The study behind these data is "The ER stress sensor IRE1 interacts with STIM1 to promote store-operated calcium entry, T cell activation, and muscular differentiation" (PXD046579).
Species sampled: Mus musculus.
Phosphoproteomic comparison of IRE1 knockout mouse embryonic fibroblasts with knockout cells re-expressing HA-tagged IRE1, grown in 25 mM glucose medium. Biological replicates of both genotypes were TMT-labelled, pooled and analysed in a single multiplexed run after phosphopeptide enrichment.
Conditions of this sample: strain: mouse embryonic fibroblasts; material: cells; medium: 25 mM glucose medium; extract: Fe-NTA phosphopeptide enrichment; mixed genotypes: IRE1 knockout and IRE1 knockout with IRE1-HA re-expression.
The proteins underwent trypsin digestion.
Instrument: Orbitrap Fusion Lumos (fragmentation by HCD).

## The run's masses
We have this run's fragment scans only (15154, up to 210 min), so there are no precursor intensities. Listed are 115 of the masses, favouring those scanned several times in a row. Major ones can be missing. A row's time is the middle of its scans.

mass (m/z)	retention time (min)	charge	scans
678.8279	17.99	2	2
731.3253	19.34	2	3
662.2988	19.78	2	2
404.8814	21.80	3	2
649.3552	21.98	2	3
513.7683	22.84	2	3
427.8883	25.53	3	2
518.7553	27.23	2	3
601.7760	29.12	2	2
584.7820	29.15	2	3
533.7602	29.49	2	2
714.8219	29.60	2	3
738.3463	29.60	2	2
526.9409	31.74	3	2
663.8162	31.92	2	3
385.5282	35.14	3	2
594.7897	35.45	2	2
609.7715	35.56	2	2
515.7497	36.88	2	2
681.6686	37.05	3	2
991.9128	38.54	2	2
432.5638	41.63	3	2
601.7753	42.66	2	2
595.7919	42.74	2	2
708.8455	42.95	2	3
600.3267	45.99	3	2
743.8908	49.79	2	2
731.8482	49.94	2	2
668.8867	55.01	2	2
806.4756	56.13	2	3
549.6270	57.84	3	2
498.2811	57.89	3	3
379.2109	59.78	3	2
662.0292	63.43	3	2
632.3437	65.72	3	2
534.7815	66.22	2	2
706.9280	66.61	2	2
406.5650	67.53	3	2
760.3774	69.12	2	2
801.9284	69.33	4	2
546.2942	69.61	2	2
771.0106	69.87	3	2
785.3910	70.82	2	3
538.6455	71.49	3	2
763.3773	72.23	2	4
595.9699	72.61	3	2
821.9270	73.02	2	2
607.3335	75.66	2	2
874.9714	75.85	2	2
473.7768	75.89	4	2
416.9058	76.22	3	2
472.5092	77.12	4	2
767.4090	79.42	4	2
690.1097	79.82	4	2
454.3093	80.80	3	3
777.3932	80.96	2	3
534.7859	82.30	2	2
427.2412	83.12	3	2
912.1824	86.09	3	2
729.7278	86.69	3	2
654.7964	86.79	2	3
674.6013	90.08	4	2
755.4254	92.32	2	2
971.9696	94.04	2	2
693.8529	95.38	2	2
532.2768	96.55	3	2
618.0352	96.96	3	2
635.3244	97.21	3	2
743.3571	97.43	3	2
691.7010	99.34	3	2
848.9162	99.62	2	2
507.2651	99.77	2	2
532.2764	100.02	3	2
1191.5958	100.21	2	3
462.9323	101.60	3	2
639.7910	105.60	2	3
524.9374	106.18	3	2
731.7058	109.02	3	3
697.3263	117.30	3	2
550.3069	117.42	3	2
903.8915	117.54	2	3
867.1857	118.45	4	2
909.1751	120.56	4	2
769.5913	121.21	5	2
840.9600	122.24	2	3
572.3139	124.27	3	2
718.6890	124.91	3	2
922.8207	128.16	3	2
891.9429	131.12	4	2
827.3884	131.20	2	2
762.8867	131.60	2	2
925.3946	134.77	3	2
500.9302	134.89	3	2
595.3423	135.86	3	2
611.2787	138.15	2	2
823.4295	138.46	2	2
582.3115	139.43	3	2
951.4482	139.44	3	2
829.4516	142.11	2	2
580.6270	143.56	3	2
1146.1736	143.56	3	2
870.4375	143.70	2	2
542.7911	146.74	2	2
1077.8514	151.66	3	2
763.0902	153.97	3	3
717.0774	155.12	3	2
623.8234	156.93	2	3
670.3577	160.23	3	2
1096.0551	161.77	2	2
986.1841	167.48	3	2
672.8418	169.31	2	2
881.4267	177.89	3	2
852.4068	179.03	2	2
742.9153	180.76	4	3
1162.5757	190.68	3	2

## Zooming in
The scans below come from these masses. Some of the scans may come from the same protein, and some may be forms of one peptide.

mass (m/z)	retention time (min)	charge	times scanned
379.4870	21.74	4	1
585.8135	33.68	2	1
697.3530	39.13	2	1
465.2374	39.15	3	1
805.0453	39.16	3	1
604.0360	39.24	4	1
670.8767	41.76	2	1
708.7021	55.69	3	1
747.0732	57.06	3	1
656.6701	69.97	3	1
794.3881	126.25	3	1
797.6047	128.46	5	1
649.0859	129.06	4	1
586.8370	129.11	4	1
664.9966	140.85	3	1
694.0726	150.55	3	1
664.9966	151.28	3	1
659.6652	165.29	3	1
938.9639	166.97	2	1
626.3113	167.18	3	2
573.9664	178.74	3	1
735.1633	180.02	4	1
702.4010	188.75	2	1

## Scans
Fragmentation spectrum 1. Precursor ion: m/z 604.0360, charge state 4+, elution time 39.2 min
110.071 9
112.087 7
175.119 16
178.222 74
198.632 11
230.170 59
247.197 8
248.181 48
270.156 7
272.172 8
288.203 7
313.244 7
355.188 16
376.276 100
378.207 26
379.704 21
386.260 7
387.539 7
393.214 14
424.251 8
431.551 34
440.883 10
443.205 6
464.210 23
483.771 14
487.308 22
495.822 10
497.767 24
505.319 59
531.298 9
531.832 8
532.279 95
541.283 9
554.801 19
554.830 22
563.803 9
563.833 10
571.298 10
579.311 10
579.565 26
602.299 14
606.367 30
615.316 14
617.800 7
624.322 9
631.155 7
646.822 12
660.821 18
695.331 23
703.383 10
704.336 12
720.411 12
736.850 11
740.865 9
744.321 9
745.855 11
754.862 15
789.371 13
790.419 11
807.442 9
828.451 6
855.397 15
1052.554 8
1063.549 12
Proposed sequence: [+229.1629]-EQDRVHS[+79.9663]PC[+57.0215]STSNTEK[+229.1629] - 0.95
Peak labels:
- 110.071: imm(H)
- 112.087: imm(R-NH3)
- 230.170: whole tag
- 376.276: y1
- 379.704: b4²⁺
- 487.308: y2-H2O
- 497.767: b6²⁺
- 505.319: y2
- 532.279: b7-H3PO4²⁺
- 602.299: b3
- 606.367: y3
- 617.800: y9-H2O²⁺
- 660.821: b9-H3PO4²⁺
- 703.383: y4-NH3
- 704.336: b10-H3PO4²⁺
- 720.411: y4
- 744.321: b10-H2O²⁺
- 754.862: b11-H3PO4²⁺
- 790.419: y5-NH3
- 807.442: y5
- 855.397: b13-H3PO4²⁺
- 1063.549: b7-H3PO4

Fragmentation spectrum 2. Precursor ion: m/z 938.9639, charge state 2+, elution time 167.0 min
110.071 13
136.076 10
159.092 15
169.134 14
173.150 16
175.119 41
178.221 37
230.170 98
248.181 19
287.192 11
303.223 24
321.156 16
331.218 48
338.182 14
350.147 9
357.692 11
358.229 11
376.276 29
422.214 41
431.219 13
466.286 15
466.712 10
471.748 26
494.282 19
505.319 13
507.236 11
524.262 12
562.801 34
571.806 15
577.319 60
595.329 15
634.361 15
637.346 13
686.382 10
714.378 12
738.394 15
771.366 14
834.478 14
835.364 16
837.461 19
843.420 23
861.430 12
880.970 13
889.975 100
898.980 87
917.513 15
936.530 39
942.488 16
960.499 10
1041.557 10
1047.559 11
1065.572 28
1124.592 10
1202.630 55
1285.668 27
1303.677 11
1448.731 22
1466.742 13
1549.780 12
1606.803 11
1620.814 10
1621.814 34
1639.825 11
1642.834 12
Proposed sequence: [+229.1629]-TYT[+79.9663]HEVVTLWYR - 0.98
Peak labels:
- 110.071: imm(H)
- 136.076: imm(Y)
- 159.092: imm(W)
- 175.119: y1
- 230.170: whole tag
- 303.223: a1
- 321.156: y2-NH3
- 331.218: b1
- 338.182: y2
- 466.286: a2
- 471.748: b6-H3PO4²⁺
- 494.282: b2
- 507.236: y3-NH3
- 524.262: y3
- 571.806: b8-H3PO4²⁺
- 577.319: b3-H3PO4
- 637.346: y4
- 714.378: b4-H3PO4
- 738.394: y5
- 837.461: y6
- 843.420: b5-H3PO4
- 889.975: precursor-H3PO4²⁺
- 936.530: y7
- 942.488: b6-H3PO4
- 1041.557: b7-H3PO4
- 1047.559: y8-H2O
- 1065.572: y8
- 1202.630: y9
- 1285.668: y10-H3PO4
- 1448.731: y11-H3PO4

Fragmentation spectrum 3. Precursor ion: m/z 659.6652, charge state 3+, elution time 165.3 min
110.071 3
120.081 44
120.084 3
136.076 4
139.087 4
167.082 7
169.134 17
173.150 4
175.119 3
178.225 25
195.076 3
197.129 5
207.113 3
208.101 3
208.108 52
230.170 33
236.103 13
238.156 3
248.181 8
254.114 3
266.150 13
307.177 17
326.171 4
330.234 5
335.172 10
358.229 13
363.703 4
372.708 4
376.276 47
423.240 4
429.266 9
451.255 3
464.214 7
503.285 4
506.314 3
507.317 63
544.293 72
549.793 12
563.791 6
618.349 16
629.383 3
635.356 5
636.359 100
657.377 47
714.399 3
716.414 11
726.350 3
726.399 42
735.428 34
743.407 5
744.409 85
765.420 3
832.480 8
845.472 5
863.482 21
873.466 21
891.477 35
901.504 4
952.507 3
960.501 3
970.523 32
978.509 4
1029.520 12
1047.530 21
Proposed sequence: [+229.1629]-QADLSFSS[+79.9663]PVEMK[+229.1629] - 0.99
Peak labels:
- 120.081: imm(F)
- 169.134: int(PV-CO)
- 197.129: int(PV)
- 230.170: whole tag
- 326.171: int(PVE)
- 330.234: a1
- 358.229: b1
- 376.276: y1
- 429.266: b2
- 451.255: y6-H3PO4²⁺
- 507.317: y2
- 544.293: b3
- 618.349: y3-H2O
- 629.383: a4
- 636.359: y3
- 657.377: b4
- 716.414: a5
- 726.399: b5-H2O
- 735.428: y4
- 744.409: b5
- 832.480: y5
- 863.482: a6
- 873.466: b6-H2O
- 891.477: b6
- 901.504: y6-H3PO4
- 960.501: b7-H2O
- 978.509: b7
- 1047.530: b8-H3PO4

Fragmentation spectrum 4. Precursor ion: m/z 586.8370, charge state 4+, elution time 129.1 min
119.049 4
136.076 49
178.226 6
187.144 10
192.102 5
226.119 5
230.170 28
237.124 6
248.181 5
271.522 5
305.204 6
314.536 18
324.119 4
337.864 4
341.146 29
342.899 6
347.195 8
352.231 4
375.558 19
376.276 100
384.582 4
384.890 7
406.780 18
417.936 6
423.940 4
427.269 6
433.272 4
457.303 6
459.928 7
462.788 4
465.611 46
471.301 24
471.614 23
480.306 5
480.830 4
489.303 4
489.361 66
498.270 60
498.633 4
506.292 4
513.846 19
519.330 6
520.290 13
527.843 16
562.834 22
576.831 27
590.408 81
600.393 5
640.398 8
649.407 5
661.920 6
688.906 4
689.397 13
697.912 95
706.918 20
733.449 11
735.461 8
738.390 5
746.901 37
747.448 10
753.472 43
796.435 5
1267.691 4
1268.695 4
Proposed sequence: [+229.1629]-RK[+229.1629]S[+79.9663]ELPQDVYTIK[+229.1629] - 0.99
Peak labels:
- 136.076: imm(Y)
- 226.119: int(PQ)
- 230.170: whole tag
- 341.146: int(PQD)
- 347.195: b4³⁺
- 376.276: y1
- 384.890: b5³⁺
- 406.780: b3-H3PO4²⁺
- 459.928: b7³⁺
- 471.301: b4-H3PO4²⁺
- 489.361: y2
- 498.270: b8³⁺
- 520.290: b4²⁺
- 527.843: b5-H3PO4²⁺
- 576.831: b5²⁺
- 590.408: y3
- 640.398: b7-H3PO4²⁺
- 697.912: b8-H3PO4²⁺
- 735.461: y4-H2O
- 738.390: b8-NH3²⁺
- 746.901: b8²⁺
- 747.448: b9-H3PO4²⁺
- 753.472: y4
- 796.435: b9²⁺

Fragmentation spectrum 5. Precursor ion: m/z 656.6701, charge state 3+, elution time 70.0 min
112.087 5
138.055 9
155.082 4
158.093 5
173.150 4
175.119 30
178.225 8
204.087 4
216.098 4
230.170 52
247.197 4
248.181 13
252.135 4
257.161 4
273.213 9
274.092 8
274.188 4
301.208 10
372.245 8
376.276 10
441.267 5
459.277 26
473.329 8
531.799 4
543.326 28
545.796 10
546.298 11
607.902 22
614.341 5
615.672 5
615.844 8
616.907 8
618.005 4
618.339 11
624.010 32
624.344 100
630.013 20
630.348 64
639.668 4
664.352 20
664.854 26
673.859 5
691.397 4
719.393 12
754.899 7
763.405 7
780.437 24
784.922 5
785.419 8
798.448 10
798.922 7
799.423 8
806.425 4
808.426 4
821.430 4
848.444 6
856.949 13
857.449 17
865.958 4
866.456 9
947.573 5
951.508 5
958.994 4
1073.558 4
Proposed sequence: [+229.1629]-AASPYSQRPAS[+79.9663]PTAVR - 0.99
Peak labels:
- 112.087: imm(R-NH3)
- 158.093: y1-NH3
- 175.119: y1
- 230.170: whole tag
- 257.161: y2-NH3
- 273.213: a1
- 274.188: y2
- 301.208: b1
- 372.245: b2
- 441.267: b3-H2O
- 459.277: b3
- 543.326: y5
- 545.796: b8²⁺
- 546.298: b8²⁺ iso1
- 624.010: precursor-H3PO4³⁺
- 664.352: b11-H3PO4²⁺
- 664.854: b11-H3PO4²⁺ iso1
- 691.397: a5
- 719.393: b5
- 763.405: b13-H3PO4²⁺
- 780.437: y8-H3PO4
- 798.922: b14-H3PO4²⁺
- 799.423: b14-H3PO4²⁺ iso1
- 806.425: b6
- 1073.558: b8-NH3

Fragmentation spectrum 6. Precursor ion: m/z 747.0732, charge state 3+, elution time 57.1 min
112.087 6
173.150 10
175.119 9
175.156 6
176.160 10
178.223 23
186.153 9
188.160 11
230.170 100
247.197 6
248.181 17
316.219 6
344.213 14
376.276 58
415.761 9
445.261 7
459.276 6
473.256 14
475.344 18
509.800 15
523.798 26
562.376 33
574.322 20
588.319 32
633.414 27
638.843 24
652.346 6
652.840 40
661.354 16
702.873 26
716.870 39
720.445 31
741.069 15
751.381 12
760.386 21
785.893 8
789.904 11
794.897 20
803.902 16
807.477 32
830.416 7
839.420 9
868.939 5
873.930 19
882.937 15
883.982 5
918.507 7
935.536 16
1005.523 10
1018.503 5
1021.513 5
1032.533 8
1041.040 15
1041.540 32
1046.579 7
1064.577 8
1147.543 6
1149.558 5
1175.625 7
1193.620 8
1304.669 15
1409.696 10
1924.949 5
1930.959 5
Proposed sequence: [+229.1629]-NEK[+229.1629]SEEEQSSASVK[+229.1629] - 0.99
Peak labels:
- 230.170: whole tag
- 316.219: a1
- 344.213: b1
- 376.276: y1
- 415.761: b3²⁺
- 445.261: a2
- 459.276: b4²⁺
- 473.256: b2
- 475.344: y2
- 523.798: b5²⁺
- 562.376: y3
- 588.319: b6²⁺
- 633.414: y4
- 652.840: b7²⁺
- 716.870: b8²⁺
- 720.445: y5
- 741.069: precursor-H2O³⁺
- 751.381: b9-H2O²⁺
- 760.386: b9²⁺
- 794.897: b10-H2O²⁺
- 803.902: b10²⁺
- 807.477: y6
- 830.416: b11-H2O²⁺
- 839.420: b11²⁺
- 873.930: b12-H2O²⁺
- 882.937: b12²⁺
- 883.982: y12²⁺
- 918.507: y7-NH3
- 935.536: y7
- 1046.579: b5
- 1064.577: y8
- 1175.625: b6
- 1193.620: y9
- 1304.669: b7
- 1409.696: y11

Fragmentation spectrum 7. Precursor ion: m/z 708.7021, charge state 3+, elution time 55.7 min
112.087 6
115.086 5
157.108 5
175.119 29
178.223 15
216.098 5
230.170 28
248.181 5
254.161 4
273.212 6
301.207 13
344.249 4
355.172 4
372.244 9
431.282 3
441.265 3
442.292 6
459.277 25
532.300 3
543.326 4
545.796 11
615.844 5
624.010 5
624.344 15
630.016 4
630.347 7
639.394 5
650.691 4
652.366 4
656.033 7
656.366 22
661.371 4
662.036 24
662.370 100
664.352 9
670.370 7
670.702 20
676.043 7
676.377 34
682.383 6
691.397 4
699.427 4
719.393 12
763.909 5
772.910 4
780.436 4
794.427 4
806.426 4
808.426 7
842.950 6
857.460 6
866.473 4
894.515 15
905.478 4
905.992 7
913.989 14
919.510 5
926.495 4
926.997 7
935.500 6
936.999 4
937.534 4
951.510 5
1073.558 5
Against scan 5, this peptide measures about 156.10 Da heavier. Shared peaks include scan 5's b1, b2, b3, b5, b6, b8²⁺ and y1. Shifted by that mass: that scan's y5 to 699.427 (y6 here).
Proposed sequence: [+229.1629]-AASPYSQRPAS[+79.9663]PTAVRR - 0.99
Peak labels:
- 112.087: imm(R-NH3)
- 157.108: y1-H2O
- 175.119: y1
- 230.170: whole tag
- 273.212: a1
- 301.207: b1
- 344.249: a2
- 372.244: b2
- 431.282: a3
- 441.265: b3-H2O
- 459.277: b3
- 545.796: b8²⁺
- 664.352: b11-H3PO4²⁺
- 676.043: precursor-H3PO4³⁺
- 691.397: a5
- 699.427: y6
- 719.393: b5
- 806.426: b6
- 1073.558: b8-NH3

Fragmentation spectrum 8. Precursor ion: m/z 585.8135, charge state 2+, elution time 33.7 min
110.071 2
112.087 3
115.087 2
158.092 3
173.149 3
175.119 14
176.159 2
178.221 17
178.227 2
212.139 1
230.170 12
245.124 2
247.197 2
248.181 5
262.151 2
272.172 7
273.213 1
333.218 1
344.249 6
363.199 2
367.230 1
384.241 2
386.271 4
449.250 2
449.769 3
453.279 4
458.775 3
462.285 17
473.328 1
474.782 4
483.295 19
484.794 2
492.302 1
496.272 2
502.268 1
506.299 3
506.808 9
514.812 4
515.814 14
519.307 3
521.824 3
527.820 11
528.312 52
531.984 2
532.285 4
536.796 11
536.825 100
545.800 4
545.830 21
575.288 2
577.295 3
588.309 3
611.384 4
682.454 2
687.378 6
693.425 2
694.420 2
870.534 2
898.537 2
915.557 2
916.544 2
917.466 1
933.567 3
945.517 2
Proposed sequence: [+229.1629]-RVGS[+79.9663]VTSR - 0.98
Peak labels:
- 112.087: imm(R-NH3)
- 158.092: y1-NH3
- 175.119: y1
- 230.170: whole tag
- 245.124: y2-NH3
- 262.151: y2
- 363.199: y3
- 386.271: b1
- 449.769: b7-H3PO4²⁺
- 536.825: precursor-H3PO4²⁺
- 577.295: precursor-NH3²⁺
- 588.309: y6-H3PO4
- 611.384: b4-H3PO4
- 687.378: y7-H3PO4
- 898.537: b7-H3PO4

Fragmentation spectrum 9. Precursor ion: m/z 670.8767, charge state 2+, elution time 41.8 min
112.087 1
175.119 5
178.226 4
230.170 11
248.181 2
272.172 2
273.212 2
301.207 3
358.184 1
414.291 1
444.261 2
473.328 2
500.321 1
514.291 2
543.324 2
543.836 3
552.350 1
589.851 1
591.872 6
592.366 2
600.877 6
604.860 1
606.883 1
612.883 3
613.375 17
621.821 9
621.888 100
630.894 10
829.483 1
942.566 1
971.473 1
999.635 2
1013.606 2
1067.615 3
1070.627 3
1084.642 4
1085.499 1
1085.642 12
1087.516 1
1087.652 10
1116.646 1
Proposed sequence: [+229.1629]-AIK[+229.1629]NNS[+79.9663]R - 0.99
Peak labels:
- 112.087: imm(R-NH3)
- 175.119: y1
- 230.170: whole tag
- 273.212: a1
- 301.207: b1
- 358.184: y3-H3PO4
- 414.291: b2
- 500.321: b5²⁺
- 621.888: precursor-H3PO4²⁺
- 829.483: y5-H3PO4
- 942.566: y6-H3PO4
- 999.635: b5

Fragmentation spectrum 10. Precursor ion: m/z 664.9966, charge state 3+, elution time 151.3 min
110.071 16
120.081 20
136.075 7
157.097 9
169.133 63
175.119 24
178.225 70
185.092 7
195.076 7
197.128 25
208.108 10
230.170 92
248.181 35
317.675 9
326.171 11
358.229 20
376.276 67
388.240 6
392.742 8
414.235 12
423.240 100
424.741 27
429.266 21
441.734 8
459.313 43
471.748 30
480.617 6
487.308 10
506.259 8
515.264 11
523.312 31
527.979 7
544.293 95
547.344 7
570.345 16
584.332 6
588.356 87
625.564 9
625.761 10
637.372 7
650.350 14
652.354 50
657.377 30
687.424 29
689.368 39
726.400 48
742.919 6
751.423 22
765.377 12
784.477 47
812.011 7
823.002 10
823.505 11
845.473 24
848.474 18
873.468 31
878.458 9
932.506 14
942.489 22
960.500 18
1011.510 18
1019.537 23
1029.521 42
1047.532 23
Against scan 3, the neutral mass is about 15.99 Da heavier. Shared peaks include that scan's b1, b2, b3, b4 and y1. Shifted by that mass: scan 3's y2 to 523.312, y3 to 652.354, y4 to 751.423, y5 to 848.474.
Proposed sequence: [+229.1629]-QADLS[+79.9663]FSSPVEM[+15.9949]K[+229.1629] - 0.90
Peak labels:
- 120.081: imm(F)
- 230.170: whole tag
- 317.675: y3-H2O²⁺
- 326.171: int(PVE)
- 358.229: b1
- 376.276: y1
- 392.742: y5-CH4SO²⁺
- 424.741: y5²⁺
- 429.266: b2
- 459.313: y2-CH4SO
- 523.312: y2
- 544.293: b3
- 588.356: y3-CH4SO
- 652.354: y3
- 657.377: b4
- 687.424: y4-CH4SO
- 726.400: b5-H3PO4
- 751.423: y4
- 784.477: y5-CH4SO
- 848.474: y5
- 873.468: b6-H3PO4
- 960.500: b7-H3PO4
- 1047.532: b8-H3PO4

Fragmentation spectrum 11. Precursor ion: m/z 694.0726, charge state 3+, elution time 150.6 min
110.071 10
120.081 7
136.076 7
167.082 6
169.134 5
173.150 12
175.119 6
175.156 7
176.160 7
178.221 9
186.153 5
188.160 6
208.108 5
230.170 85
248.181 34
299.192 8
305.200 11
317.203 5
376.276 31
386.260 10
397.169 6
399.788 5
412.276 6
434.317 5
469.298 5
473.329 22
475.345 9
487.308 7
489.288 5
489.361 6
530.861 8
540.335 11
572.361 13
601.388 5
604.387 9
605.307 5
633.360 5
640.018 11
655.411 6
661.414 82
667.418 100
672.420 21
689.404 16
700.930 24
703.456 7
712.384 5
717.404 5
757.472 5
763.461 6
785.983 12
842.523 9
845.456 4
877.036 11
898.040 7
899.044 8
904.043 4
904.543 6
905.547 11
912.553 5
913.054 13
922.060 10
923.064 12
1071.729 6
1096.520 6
Proposed sequence: [+229.1629]-S[+79.9663]LGLGPGEK[+229.1629]VEVK[+229.1629] - 0.99
Peak labels:
- 230.170: whole tag
- 376.276: y1
- 397.169: b1
- 412.276: b2-H3PO4
- 469.298: b3-H3PO4
- 475.345: y2
- 530.861: y5²⁺
- 604.387: y3
- 661.414: precursor-H3PO4³⁺
- 672.420: y8²⁺
- 700.930: y9²⁺
- 703.456: y4
- 757.472: y10²⁺
- 785.983: y11²⁺
- 842.523: y12²⁺

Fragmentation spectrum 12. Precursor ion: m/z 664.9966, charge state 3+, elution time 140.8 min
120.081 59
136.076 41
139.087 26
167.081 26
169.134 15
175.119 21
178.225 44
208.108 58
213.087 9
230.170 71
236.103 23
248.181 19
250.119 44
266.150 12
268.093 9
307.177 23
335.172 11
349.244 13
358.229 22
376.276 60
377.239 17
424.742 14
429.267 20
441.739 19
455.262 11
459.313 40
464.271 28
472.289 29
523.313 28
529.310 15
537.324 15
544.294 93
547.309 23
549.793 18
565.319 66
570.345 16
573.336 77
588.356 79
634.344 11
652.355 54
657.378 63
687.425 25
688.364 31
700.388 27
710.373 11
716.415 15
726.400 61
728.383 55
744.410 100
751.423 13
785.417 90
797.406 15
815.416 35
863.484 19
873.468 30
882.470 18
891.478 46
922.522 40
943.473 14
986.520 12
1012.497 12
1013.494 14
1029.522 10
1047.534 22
Same precursor as scan 10, but 10 min earlier. A modification may sit on another residue here, which would move the fragments between the two sites. Shared peaks include scan 10's b2, b3, b4, y1, y2, y3, y4 and y5²⁺.
Proposed sequence: [+229.1629]-QADLSFSS[+79.9663]PVEM[+15.9949]K[+229.1629] - 0.80; alternatively [+229.1629]-QADLSFS[+79.9663]SPVEM[+15.9949]K[+229.1629] - 0.20
Positional isomers that this scan does not fully resolve.
Peak labels under the best match:
- 120.081: imm(F)
- 230.170: whole tag
- 358.229: b1
- 376.276: y1
- 424.742: y5²⁺
- 429.267: b2
- 459.313: y2-CH4SO
- 523.313: y2
- 544.294: b3
- 588.356: y3-CH4SO
- 634.344: y3-H2O
- 652.355: y3
- 657.378: b4
- 687.425: y4-CH4SO
- 716.415: a5
- 726.400: b5-H2O
- 744.410: b5
- 751.423: y4
- 863.484: a6
- 873.468: b6-H2O
- 891.478: b6
- 1047.534: b8-H3PO4

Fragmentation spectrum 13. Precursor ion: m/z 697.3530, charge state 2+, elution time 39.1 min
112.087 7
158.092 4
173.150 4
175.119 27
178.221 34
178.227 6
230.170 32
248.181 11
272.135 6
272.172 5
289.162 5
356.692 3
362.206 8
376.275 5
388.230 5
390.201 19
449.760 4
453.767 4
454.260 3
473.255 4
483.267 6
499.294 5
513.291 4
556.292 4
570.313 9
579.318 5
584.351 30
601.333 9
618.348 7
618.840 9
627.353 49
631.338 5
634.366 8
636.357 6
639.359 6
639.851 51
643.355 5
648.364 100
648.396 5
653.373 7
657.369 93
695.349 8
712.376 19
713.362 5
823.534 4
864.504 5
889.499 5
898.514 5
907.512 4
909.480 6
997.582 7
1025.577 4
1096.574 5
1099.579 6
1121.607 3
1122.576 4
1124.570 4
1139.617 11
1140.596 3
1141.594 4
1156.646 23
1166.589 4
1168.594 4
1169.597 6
Proposed sequence: [+229.1629]-C[+57.0215]PRS[+79.9663]PVVNR - 0.99
Peak labels:
- 112.087: imm(R-NH3)
- 158.092: y1-NH3
- 175.119: y1
- 230.170: whole tag
- 272.135: y2-NH3
- 289.162: y2
- 356.692: b4-H3PO4²⁺
- 362.206: a1
- 388.230: y3
- 390.201: b1
- 453.767: y8-H3PO4²⁺
- 584.351: y5
- 643.355: b3
- 648.364: precursor-H3PO4²⁺
- 653.373: y6-H3PO4
- 712.376: b4-H3PO4
- 1121.607: b8-H3PO4

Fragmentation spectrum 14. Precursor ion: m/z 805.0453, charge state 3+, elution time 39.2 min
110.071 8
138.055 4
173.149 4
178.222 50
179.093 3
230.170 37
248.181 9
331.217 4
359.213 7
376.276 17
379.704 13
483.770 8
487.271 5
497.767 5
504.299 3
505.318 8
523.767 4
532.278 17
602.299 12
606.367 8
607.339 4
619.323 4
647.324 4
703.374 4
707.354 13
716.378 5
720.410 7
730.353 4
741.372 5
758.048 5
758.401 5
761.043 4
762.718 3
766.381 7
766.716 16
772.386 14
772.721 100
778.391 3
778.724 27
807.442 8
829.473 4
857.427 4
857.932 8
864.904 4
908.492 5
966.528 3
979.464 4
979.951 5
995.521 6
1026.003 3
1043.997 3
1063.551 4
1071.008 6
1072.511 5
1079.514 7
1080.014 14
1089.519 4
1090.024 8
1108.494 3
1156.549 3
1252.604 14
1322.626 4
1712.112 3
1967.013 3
The same neutral mass as scan 1, in a different charge state and at about the same time. The peaks in common include that scan's b3, b4²⁺, b6²⁺, y1, y2, y3, y4 and y5.
Proposed sequence: [+229.1629]-EQDRVHS[+79.9663]PC[+57.0215]STSNTEK[+229.1629] - 0.99
Peak labels:
- 110.071: imm(H)
- 230.170: whole tag
- 331.217: a1
- 359.213: b1
- 376.276: y1
- 379.704: b4²⁺
- 487.271: b2
- 497.767: b6²⁺
- 505.318: y2
- 532.278: b7-H3PO4²⁺
- 602.299: b3
- 606.367: y3
- 720.410: y4
- 741.372: b4-NH3
- 758.401: b4
- 772.386: precursor-H3PO4³⁺
- 807.442: y5
- 857.427: y13-H3PO4²⁺
- 857.932: y13-H3PO4²⁺ iso1
- 908.492: y6
- 995.521: y7
- 1063.551: b7-H3PO4
- 1252.604: y9

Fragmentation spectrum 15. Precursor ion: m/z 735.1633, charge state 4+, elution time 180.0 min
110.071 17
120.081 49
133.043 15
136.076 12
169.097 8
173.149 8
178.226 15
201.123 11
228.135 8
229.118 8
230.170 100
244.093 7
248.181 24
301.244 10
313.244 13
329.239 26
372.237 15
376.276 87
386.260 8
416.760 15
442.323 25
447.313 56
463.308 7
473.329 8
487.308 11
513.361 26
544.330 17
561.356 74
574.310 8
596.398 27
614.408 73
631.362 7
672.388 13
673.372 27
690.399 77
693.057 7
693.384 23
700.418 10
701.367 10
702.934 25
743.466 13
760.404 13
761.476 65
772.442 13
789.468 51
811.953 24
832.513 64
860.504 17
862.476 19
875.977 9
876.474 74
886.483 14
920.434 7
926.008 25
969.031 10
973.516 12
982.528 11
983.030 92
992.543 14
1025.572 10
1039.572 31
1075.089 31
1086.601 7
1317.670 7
Proposed sequence: [+229.1629]-VIATFAC[+57.0215]SGEK[+229.1629]EVNLAVENAK[+229.1629] - 0.99
Peak labels:
- 120.081: imm(F)
- 133.043: imm(C(cam))
- 201.123: int(EV-CO)
- 228.135: int(NL)
- 229.118: int(EV)
- 230.170: whole tag
- 244.093: int(EN)
- 301.244: a1
- 329.239: b1
- 376.276: y1
- 442.323: b2
- 447.313: y2
- 487.308: int(EK[+229.1629])
- 513.361: b3
- 544.330: int(GEK[+229.1629])
- 561.356: y3
- 596.398: b4-H2O
- 614.408: b4
- 631.362: int(SGEK[+229.1629])
- 672.388: y4-H2O
- 673.372: y4-NH3
- 690.399: y4
- 700.418: int(K[+229.1629]EVN)
- 743.466: b5-H2O
- 761.476: b5
- 772.442: y5-NH3
- 789.468: y5
- 811.953: b11²⁺
- 832.513: b6
- 860.504: y6
- 876.474: b12²⁺
- 926.008: b13²⁺
- 983.030: b14²⁺
- 992.543: b7
- 1039.572: b15²⁺
- 1075.089: b16²⁺

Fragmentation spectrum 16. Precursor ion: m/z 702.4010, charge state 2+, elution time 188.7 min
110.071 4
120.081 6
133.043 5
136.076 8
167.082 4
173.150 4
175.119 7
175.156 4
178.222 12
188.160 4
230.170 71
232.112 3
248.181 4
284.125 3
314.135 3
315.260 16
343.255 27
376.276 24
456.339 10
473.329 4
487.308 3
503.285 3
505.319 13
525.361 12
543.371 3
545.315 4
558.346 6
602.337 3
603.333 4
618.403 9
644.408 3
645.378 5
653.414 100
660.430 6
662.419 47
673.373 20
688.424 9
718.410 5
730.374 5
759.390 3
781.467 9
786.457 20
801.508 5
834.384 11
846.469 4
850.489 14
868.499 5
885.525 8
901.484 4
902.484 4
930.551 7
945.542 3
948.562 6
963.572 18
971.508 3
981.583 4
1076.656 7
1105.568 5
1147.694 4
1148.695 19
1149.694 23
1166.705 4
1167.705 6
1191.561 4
Proposed sequence: [+229.1629]-LLS[+79.9663]YLEK[+229.1629] - 0.30; alternatively [+229.1629]-LIS[+79.9663]YLEK[+229.1629] - 0.30; alternatively [+229.1629]-ILS[+79.9663]YLEK[+229.1629] - 0.30
I/L variants: identical fragment masses.
Peak labels under the best match:
- 136.076: imm(Y)
- 230.170: whole tag
- 315.260: a1
- 343.255: b1
- 376.276: y1
- 456.339: b2
- 487.308: y2-H2O
- 505.319: y2
- 525.361: b3-H3PO4
- 618.403: y3
- 653.414: precursor-H3PO4²⁺
- 688.424: b4-H3PO4
- 781.467: y4
- 801.508: b5-H3PO4
- 850.489: y5-H3PO4
- 930.551: b6-H3PO4
- 963.572: y6-H3PO4

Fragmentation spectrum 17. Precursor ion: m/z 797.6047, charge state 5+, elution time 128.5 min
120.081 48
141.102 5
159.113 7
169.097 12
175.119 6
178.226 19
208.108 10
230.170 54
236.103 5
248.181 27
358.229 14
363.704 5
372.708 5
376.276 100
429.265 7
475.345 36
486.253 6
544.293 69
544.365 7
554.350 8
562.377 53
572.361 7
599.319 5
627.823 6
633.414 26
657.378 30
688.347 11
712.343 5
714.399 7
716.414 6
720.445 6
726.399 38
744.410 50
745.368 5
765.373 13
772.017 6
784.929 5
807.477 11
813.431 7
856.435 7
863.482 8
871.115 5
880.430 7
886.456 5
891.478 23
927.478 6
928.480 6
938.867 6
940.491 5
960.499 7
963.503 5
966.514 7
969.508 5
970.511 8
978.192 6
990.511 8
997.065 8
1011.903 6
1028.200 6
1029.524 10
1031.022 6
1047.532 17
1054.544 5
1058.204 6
Compared with scan 10, the neutral mass is about 1991.02 Da heavier. Shared peaks include scan 10's b1, b2, b3, b4 and y1.
Proposed sequence: [+229.1629]-QADLSFSS[+79.9663]PVEM[+15.9949]K[+229.1629]NEK[+229.1629]SEEEQSSASVK[+229.1629] - 0.55; alternatively [+229.1629]-QADLSFS[+79.9663]SPVEM[+15.9949]K[+229.1629]NEK[+229.1629]SEEEQSSASVK[+229.1629] - 0.40
Positional isomers that this scan does not fully resolve.
Peak labels under the best match:
- 120.081: imm(F)
- 230.170: whole tag
- 358.229: b1
- 376.276: y1
- 429.265: b2
- 475.345: y2
- 544.293: b3
- 544.365: y3-H2O
- 562.377: y3
- 633.414: y4
- 657.378: b4
- 716.414: a5
- 720.445: y5
- 726.399: b5-H2O
- 744.410: b5
- 807.477: y6
- 863.482: a6
- 891.478: b6
- 960.499: b7-H2O
- 1047.532: b8-H3PO4

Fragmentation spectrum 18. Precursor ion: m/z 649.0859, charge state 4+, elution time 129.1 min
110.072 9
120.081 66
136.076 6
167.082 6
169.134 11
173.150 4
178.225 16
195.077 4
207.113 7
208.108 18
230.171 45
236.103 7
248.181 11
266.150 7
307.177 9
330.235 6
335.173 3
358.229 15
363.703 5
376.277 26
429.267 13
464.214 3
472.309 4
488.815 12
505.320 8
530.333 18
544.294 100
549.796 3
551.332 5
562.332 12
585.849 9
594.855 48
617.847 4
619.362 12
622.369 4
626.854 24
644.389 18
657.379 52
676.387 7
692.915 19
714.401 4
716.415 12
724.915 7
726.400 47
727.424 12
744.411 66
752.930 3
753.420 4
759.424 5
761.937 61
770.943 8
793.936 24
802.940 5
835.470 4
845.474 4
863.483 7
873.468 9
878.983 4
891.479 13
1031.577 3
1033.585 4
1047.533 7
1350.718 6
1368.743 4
Relative to scan 10, this peptide measures about 600.35 Da heavier. Shared peaks include that scan's b1, b2, b3, b4 and y1. Shifted by that mass, divided by the ion's charge: scan 10's y5²⁺ to 724.915 (y8²⁺ here).
Proposed sequence: [+229.1629]-QADLSFSS[+79.9663]PVEM[+15.9949]K[+229.1629]NEK[+229.1629] - 0.98
Peak labels:
- 120.081: imm(F)
- 230.171: whole tag
- 330.235: a1
- 358.229: b1
- 376.277: y1
- 429.267: b2
- 472.309: int(K[+229.1629]N)
- 488.815: y4²⁺
- 505.320: y2
- 530.333: y5-CH4SO²⁺
- 544.294: b3
- 562.332: y5²⁺
- 594.855: y6-CH4SO²⁺
- 617.847: y6-H2O²⁺
- 619.362: y3
- 626.854: y6²⁺
- 644.389: y7-CH4SO²⁺
- 657.379: b4
- 676.387: y7²⁺
- 692.915: y8-CH4SO²⁺
- 716.415: a5
- 724.915: y8²⁺
- 726.400: b5-H2O
- 744.411: b5
- 759.424: y9-H3PO4²⁺
- 802.940: y10-H3PO4²⁺
- 863.483: a6
- 873.468: b6-H2O
- 891.479: b6
- 1047.533: b8-H3PO4

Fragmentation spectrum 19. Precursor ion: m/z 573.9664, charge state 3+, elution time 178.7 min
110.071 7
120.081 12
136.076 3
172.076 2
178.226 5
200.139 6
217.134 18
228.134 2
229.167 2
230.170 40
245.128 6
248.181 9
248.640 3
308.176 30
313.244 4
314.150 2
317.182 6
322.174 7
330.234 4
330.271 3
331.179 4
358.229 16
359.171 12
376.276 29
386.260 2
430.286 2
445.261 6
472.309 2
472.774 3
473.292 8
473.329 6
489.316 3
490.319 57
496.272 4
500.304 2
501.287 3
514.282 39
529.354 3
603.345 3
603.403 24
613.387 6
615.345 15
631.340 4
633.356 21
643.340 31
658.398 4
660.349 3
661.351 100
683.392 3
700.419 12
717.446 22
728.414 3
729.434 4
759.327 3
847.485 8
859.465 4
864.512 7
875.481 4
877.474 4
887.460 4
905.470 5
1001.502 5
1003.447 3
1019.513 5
Proposed sequence: [+229.1629]-QSS[+79.9663]FPFNLNK[+229.1629] - 0.98
Peak labels:
- 120.081: imm(F)
- 200.139: int(NL-CO)
- 217.134: int(FP-CO)
- 228.134: int(NL)
- 230.170: whole tag
- 245.128: int(FP)
- 330.234: a1
- 358.229: b1
- 359.171: int(PFN)
- 376.276: y1
- 445.261: b2
- 472.309: y2-H2O
- 472.774: y6-NH3²⁺
- 473.292: y2-NH3
- 490.319: y2
- 514.282: b3-H3PO4
- 603.403: y3
- 661.351: b4-H3PO4
- 700.419: y4-NH3
- 717.446: y4
- 759.327: b4
- 847.485: y5-NH3
- 864.512: y5
- 905.470: b6-H3PO4
- 1003.447: b6
- 1019.513: b7-H3PO4

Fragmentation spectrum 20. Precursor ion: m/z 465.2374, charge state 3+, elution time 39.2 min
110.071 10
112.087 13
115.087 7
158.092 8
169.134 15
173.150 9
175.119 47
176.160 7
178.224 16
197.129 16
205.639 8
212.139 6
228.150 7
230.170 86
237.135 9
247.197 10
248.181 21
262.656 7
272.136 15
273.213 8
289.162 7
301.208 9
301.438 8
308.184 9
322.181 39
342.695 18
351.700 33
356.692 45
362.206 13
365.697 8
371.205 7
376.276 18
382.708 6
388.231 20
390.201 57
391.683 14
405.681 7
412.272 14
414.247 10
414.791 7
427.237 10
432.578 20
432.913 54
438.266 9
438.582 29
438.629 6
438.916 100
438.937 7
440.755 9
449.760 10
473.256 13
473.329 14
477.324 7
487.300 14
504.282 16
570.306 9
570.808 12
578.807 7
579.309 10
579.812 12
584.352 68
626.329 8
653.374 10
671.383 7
Same neutral mass as scan 13, at another charge and at about the same time. The peaks in common include that scan's b1, y1, y2, y3 and y5.
Proposed sequence: [+229.1629]-C[+57.0215]PRS[+79.9663]PVVNR - 0.99
Peak labels:
- 112.087: imm(R-NH3)
- 158.092: y1-NH3
- 175.119: y1
- 230.170: whole tag
- 272.136: y2-NH3
- 289.162: y2
- 322.181: b3²⁺
- 356.692: b4-H3PO4²⁺
- 362.206: a1
- 371.205: y3-NH3
- 388.231: y3
- 390.201: b1
- 405.681: b4²⁺
- 432.578: precursor-H3PO4³⁺
- 487.300: y4
- 504.282: b7-H3PO4²⁺
- 584.352: y5
- 626.329: b3-NH3
- 653.374: y6-H3PO4

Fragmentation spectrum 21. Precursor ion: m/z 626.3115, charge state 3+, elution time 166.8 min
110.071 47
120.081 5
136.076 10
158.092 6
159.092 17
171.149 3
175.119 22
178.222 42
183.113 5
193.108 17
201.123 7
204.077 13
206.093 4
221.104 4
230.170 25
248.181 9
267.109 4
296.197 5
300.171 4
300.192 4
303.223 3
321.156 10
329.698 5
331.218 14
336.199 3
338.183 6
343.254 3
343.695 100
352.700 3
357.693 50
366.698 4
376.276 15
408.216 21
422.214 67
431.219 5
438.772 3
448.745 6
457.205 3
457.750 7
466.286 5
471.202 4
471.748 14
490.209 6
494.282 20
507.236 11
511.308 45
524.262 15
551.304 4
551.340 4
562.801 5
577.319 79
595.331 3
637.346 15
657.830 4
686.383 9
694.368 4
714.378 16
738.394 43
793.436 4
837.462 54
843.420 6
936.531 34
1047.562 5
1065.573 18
The same neutral mass as scan 2, in a different charge state and at about the same time. Recurring here: scan 2's y1, y2, y3, y4, y5, y6, y7 and y8.
Proposed sequence: [+229.1629]-TYT[+79.9663]HEVVTLWYR - 0.99
Peak labels:
- 110.071: imm(H)
- 136.076: imm(Y)
- 158.092: y1-NH3
- 159.092: imm(W)
- 175.119: y1
- 183.113: int(VT-H2O)
- 201.123: int(VT)
- 230.170: whole tag
- 267.109: int(HE)
- 300.171: int(LW)
- 300.192: int(VVT)
- 303.223: a1
- 321.156: y2-NH3
- 331.218: b1
- 338.183: y2
- 357.693: b4-H3PO4²⁺
- 422.214: b5-H3PO4²⁺
- 466.286: a2
- 471.202: b5²⁺
- 471.748: b6-H3PO4²⁺
- 494.282: b2
- 507.236: y3-NH3
- 524.262: y3
- 577.319: b3-H3PO4
- 637.346: y4
- 714.378: b4-H3PO4
- 738.394: y5
- 837.462: y6
- 843.420: b5-H3PO4
- 936.531: y7
- 1047.562: y8-H2O
- 1065.573: y8

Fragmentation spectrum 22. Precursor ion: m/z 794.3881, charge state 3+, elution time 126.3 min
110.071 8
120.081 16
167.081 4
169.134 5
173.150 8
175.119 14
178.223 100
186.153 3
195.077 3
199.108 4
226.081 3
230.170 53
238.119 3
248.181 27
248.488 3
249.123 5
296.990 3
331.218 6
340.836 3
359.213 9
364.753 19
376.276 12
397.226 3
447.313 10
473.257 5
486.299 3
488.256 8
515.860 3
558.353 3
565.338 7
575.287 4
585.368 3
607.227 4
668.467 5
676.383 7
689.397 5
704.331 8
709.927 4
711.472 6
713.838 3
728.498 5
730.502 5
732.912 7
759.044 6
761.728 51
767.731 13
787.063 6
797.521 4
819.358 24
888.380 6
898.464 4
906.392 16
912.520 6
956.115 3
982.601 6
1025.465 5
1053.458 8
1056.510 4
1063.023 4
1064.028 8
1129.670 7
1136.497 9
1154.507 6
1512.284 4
Proposed sequence: [+229.1629]-EESEDSFTFGQS[+79.9663]PVK[+229.1629]R - 0.99
Peak labels:
- 120.081: imm(F)
- 175.119: y1
- 230.170: whole tag
- 249.123: int(FT)
- 331.218: a1
- 359.213: b1
- 364.753: y4²⁺
- 488.256: b2
- 565.338: y8-H3PO4²⁺
- 575.287: b3
- 689.397: y10-H3PO4²⁺
- 704.331: b4
- 711.472: y4-NH3
- 728.498: y4
- 732.912: y11-H3PO4²⁺
- 761.728: precursor-H3PO4³⁺
- 797.521: y5-H3PO4
- 819.358: b5
- 888.380: b6-H2O
- 898.464: y14-H3PO4²⁺
- 906.392: b6
- 982.601: y7-H3PO4
- 1025.465: a7
- 1053.458: b7
- 1129.670: y8-H3PO4
- 1136.497: b8-H2O
- 1154.507: b8

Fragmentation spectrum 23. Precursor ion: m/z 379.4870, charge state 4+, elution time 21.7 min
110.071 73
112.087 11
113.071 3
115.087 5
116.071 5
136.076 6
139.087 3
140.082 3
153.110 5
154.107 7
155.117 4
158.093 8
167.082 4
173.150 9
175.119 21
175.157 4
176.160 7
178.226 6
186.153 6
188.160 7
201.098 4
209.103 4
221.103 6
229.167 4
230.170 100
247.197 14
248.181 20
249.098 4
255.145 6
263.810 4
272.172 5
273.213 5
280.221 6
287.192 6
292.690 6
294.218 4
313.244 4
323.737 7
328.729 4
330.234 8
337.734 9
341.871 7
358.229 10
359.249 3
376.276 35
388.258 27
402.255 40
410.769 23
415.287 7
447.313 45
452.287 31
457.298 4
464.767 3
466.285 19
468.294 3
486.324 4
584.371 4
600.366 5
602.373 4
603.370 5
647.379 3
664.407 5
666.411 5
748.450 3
Proposed sequence: [+229.1629]-K[+229.1629]SEQHAK[+229.1629] - 0.99
Peak labels:
- 110.071: imm(H)
- 230.170: whole tag
- 292.690: y3²⁺
- 294.218: b1²⁺
- 328.729: b2-H2O²⁺
- 337.734: b2²⁺
- 359.249: y1-NH3
- 376.276: y1
- 402.255: b3²⁺
- 447.313: y2
- 466.285: b4²⁺
- 584.371: y3

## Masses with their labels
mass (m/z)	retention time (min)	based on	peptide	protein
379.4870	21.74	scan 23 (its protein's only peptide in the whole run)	[+229.1629]-K[+229.1629]SEQHAK[+229.1629]	Nol7 (rests on one peptide)
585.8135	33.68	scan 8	[+229.1629]-RVGS[+79.9663]VTSR	Pkp4
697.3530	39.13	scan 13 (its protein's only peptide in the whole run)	[+229.1629]-C[+57.0215]PRS[+79.9663]PVVNR	IntS13 (rests on one peptide)
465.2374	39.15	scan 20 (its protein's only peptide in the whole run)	[+229.1629]-C[+57.0215]PRS[+79.9663]PVVNR	IntS13 (rests on one peptide)
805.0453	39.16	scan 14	[+229.1629]-EQDRVHS[+79.9663]PC[+57.0215]STSNTEK[+229.1629]	Rnpc3
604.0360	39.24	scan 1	[+229.1629]-EQDRVHS[+79.9663]PC[+57.0215]STSNTEK[+229.1629]	Rnpc3
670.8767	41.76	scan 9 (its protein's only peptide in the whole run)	[+229.1629]-AIK[+229.1629]NNS[+79.9663]R	Cwc25 (rests on one peptide)
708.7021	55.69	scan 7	[+229.1629]-AASPYSQRPAS[+79.9663]PTAVRR	Pkp4
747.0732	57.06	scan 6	[+229.1629]-NEK[+229.1629]SEEEQSSASVK[+229.1629]	Hnrnpc
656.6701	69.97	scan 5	[+229.1629]-AASPYSQRPAS[+79.9663]PTAVR	Pkp4
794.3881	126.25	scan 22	[+229.1629]-EESEDSFTFGQS[+79.9663]PVK[+229.1629]R	Srbd1
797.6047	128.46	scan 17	[+229.1629]-QADLSFSS[+79.9663]PVEM[+15.9949]K[+229.1629]NEK[+229.1629]SEEEQSSASVK[+229.1629] (site uncertain)	Hnrnpc
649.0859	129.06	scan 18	[+229.1629]-QADLSFSS[+79.9663]PVEM[+15.9949]K[+229.1629]NEK[+229.1629]	Hnrnpc
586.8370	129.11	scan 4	[+229.1629]-RK[+229.1629]S[+79.9663]ELPQDVYTIK[+229.1629]	Ppp2r5d
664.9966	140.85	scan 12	[+229.1629]-QADLSFSS[+79.9663]PVEM[+15.9949]K[+229.1629] (site uncertain)	Hnrnpc
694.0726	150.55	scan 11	[+229.1629]-S[+79.9663]LGLGPGEK[+229.1629]VEVK[+229.1629]	Srbd1
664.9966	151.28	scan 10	[+229.1629]-QADLS[+79.9663]FSSPVEM[+15.9949]K[+229.1629]	Hnrnpc
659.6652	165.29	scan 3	[+229.1629]-QADLSFSS[+79.9663]PVEMK[+229.1629]	Hnrnpc
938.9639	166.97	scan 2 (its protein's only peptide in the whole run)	[+229.1629]-TYT[+79.9663]HEVVTLWYR	Cdk2 (or a close relative) (rests on one peptide)
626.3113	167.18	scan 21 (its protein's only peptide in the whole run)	[+229.1629]-TYT[+79.9663]HEVVTLWYR	Cdk2 (or a close relative) (rests on one peptide)
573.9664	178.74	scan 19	[+229.1629]-QSS[+79.9663]FPFNLNK[+229.1629]	Ppp2r5d
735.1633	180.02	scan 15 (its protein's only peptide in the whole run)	[+229.1629]-VIATFAC[+57.0215]SGEK[+229.1629]EVNLAVENAK[+229.1629]	Aldh9a1 (rests on one peptide)
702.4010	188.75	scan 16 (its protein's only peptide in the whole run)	[+229.1629]-LLS[+79.9663]YLEK[+229.1629] (I or L uncertain)	Dmd (or a close relative) (rests on one peptide)

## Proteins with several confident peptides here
- Scans 3, 6, 10, 12, 17 and 18: 4 peptides of Heterogeneous nuclear ribonucleoproteins C1/C2 (Hnrnpc, Q9Z204). These scans cover residues 225-251 of its 313 residues.
- Scans 4 and 19: 2 peptides of Serine/threonine-protein phosphatase 2A 56 kDa regulatory subunit (Ppp2r5d, Q7TNL5). These scans cover residues 80-89 and 564-576 of its 595 residues.
- Scans 5, 7 and 8: 3 peptides of Plakophilin-4 (Pkp4, Q68FH0). These scans cover residues 270-293 of its 1190 residues.
- Scans 11 and 22: 2 peptides of S1 RNA-binding domain-containing protein 1 (Srbd1, Q497V5). These scans cover residues 163-178 and 951-963 of its 982 residues.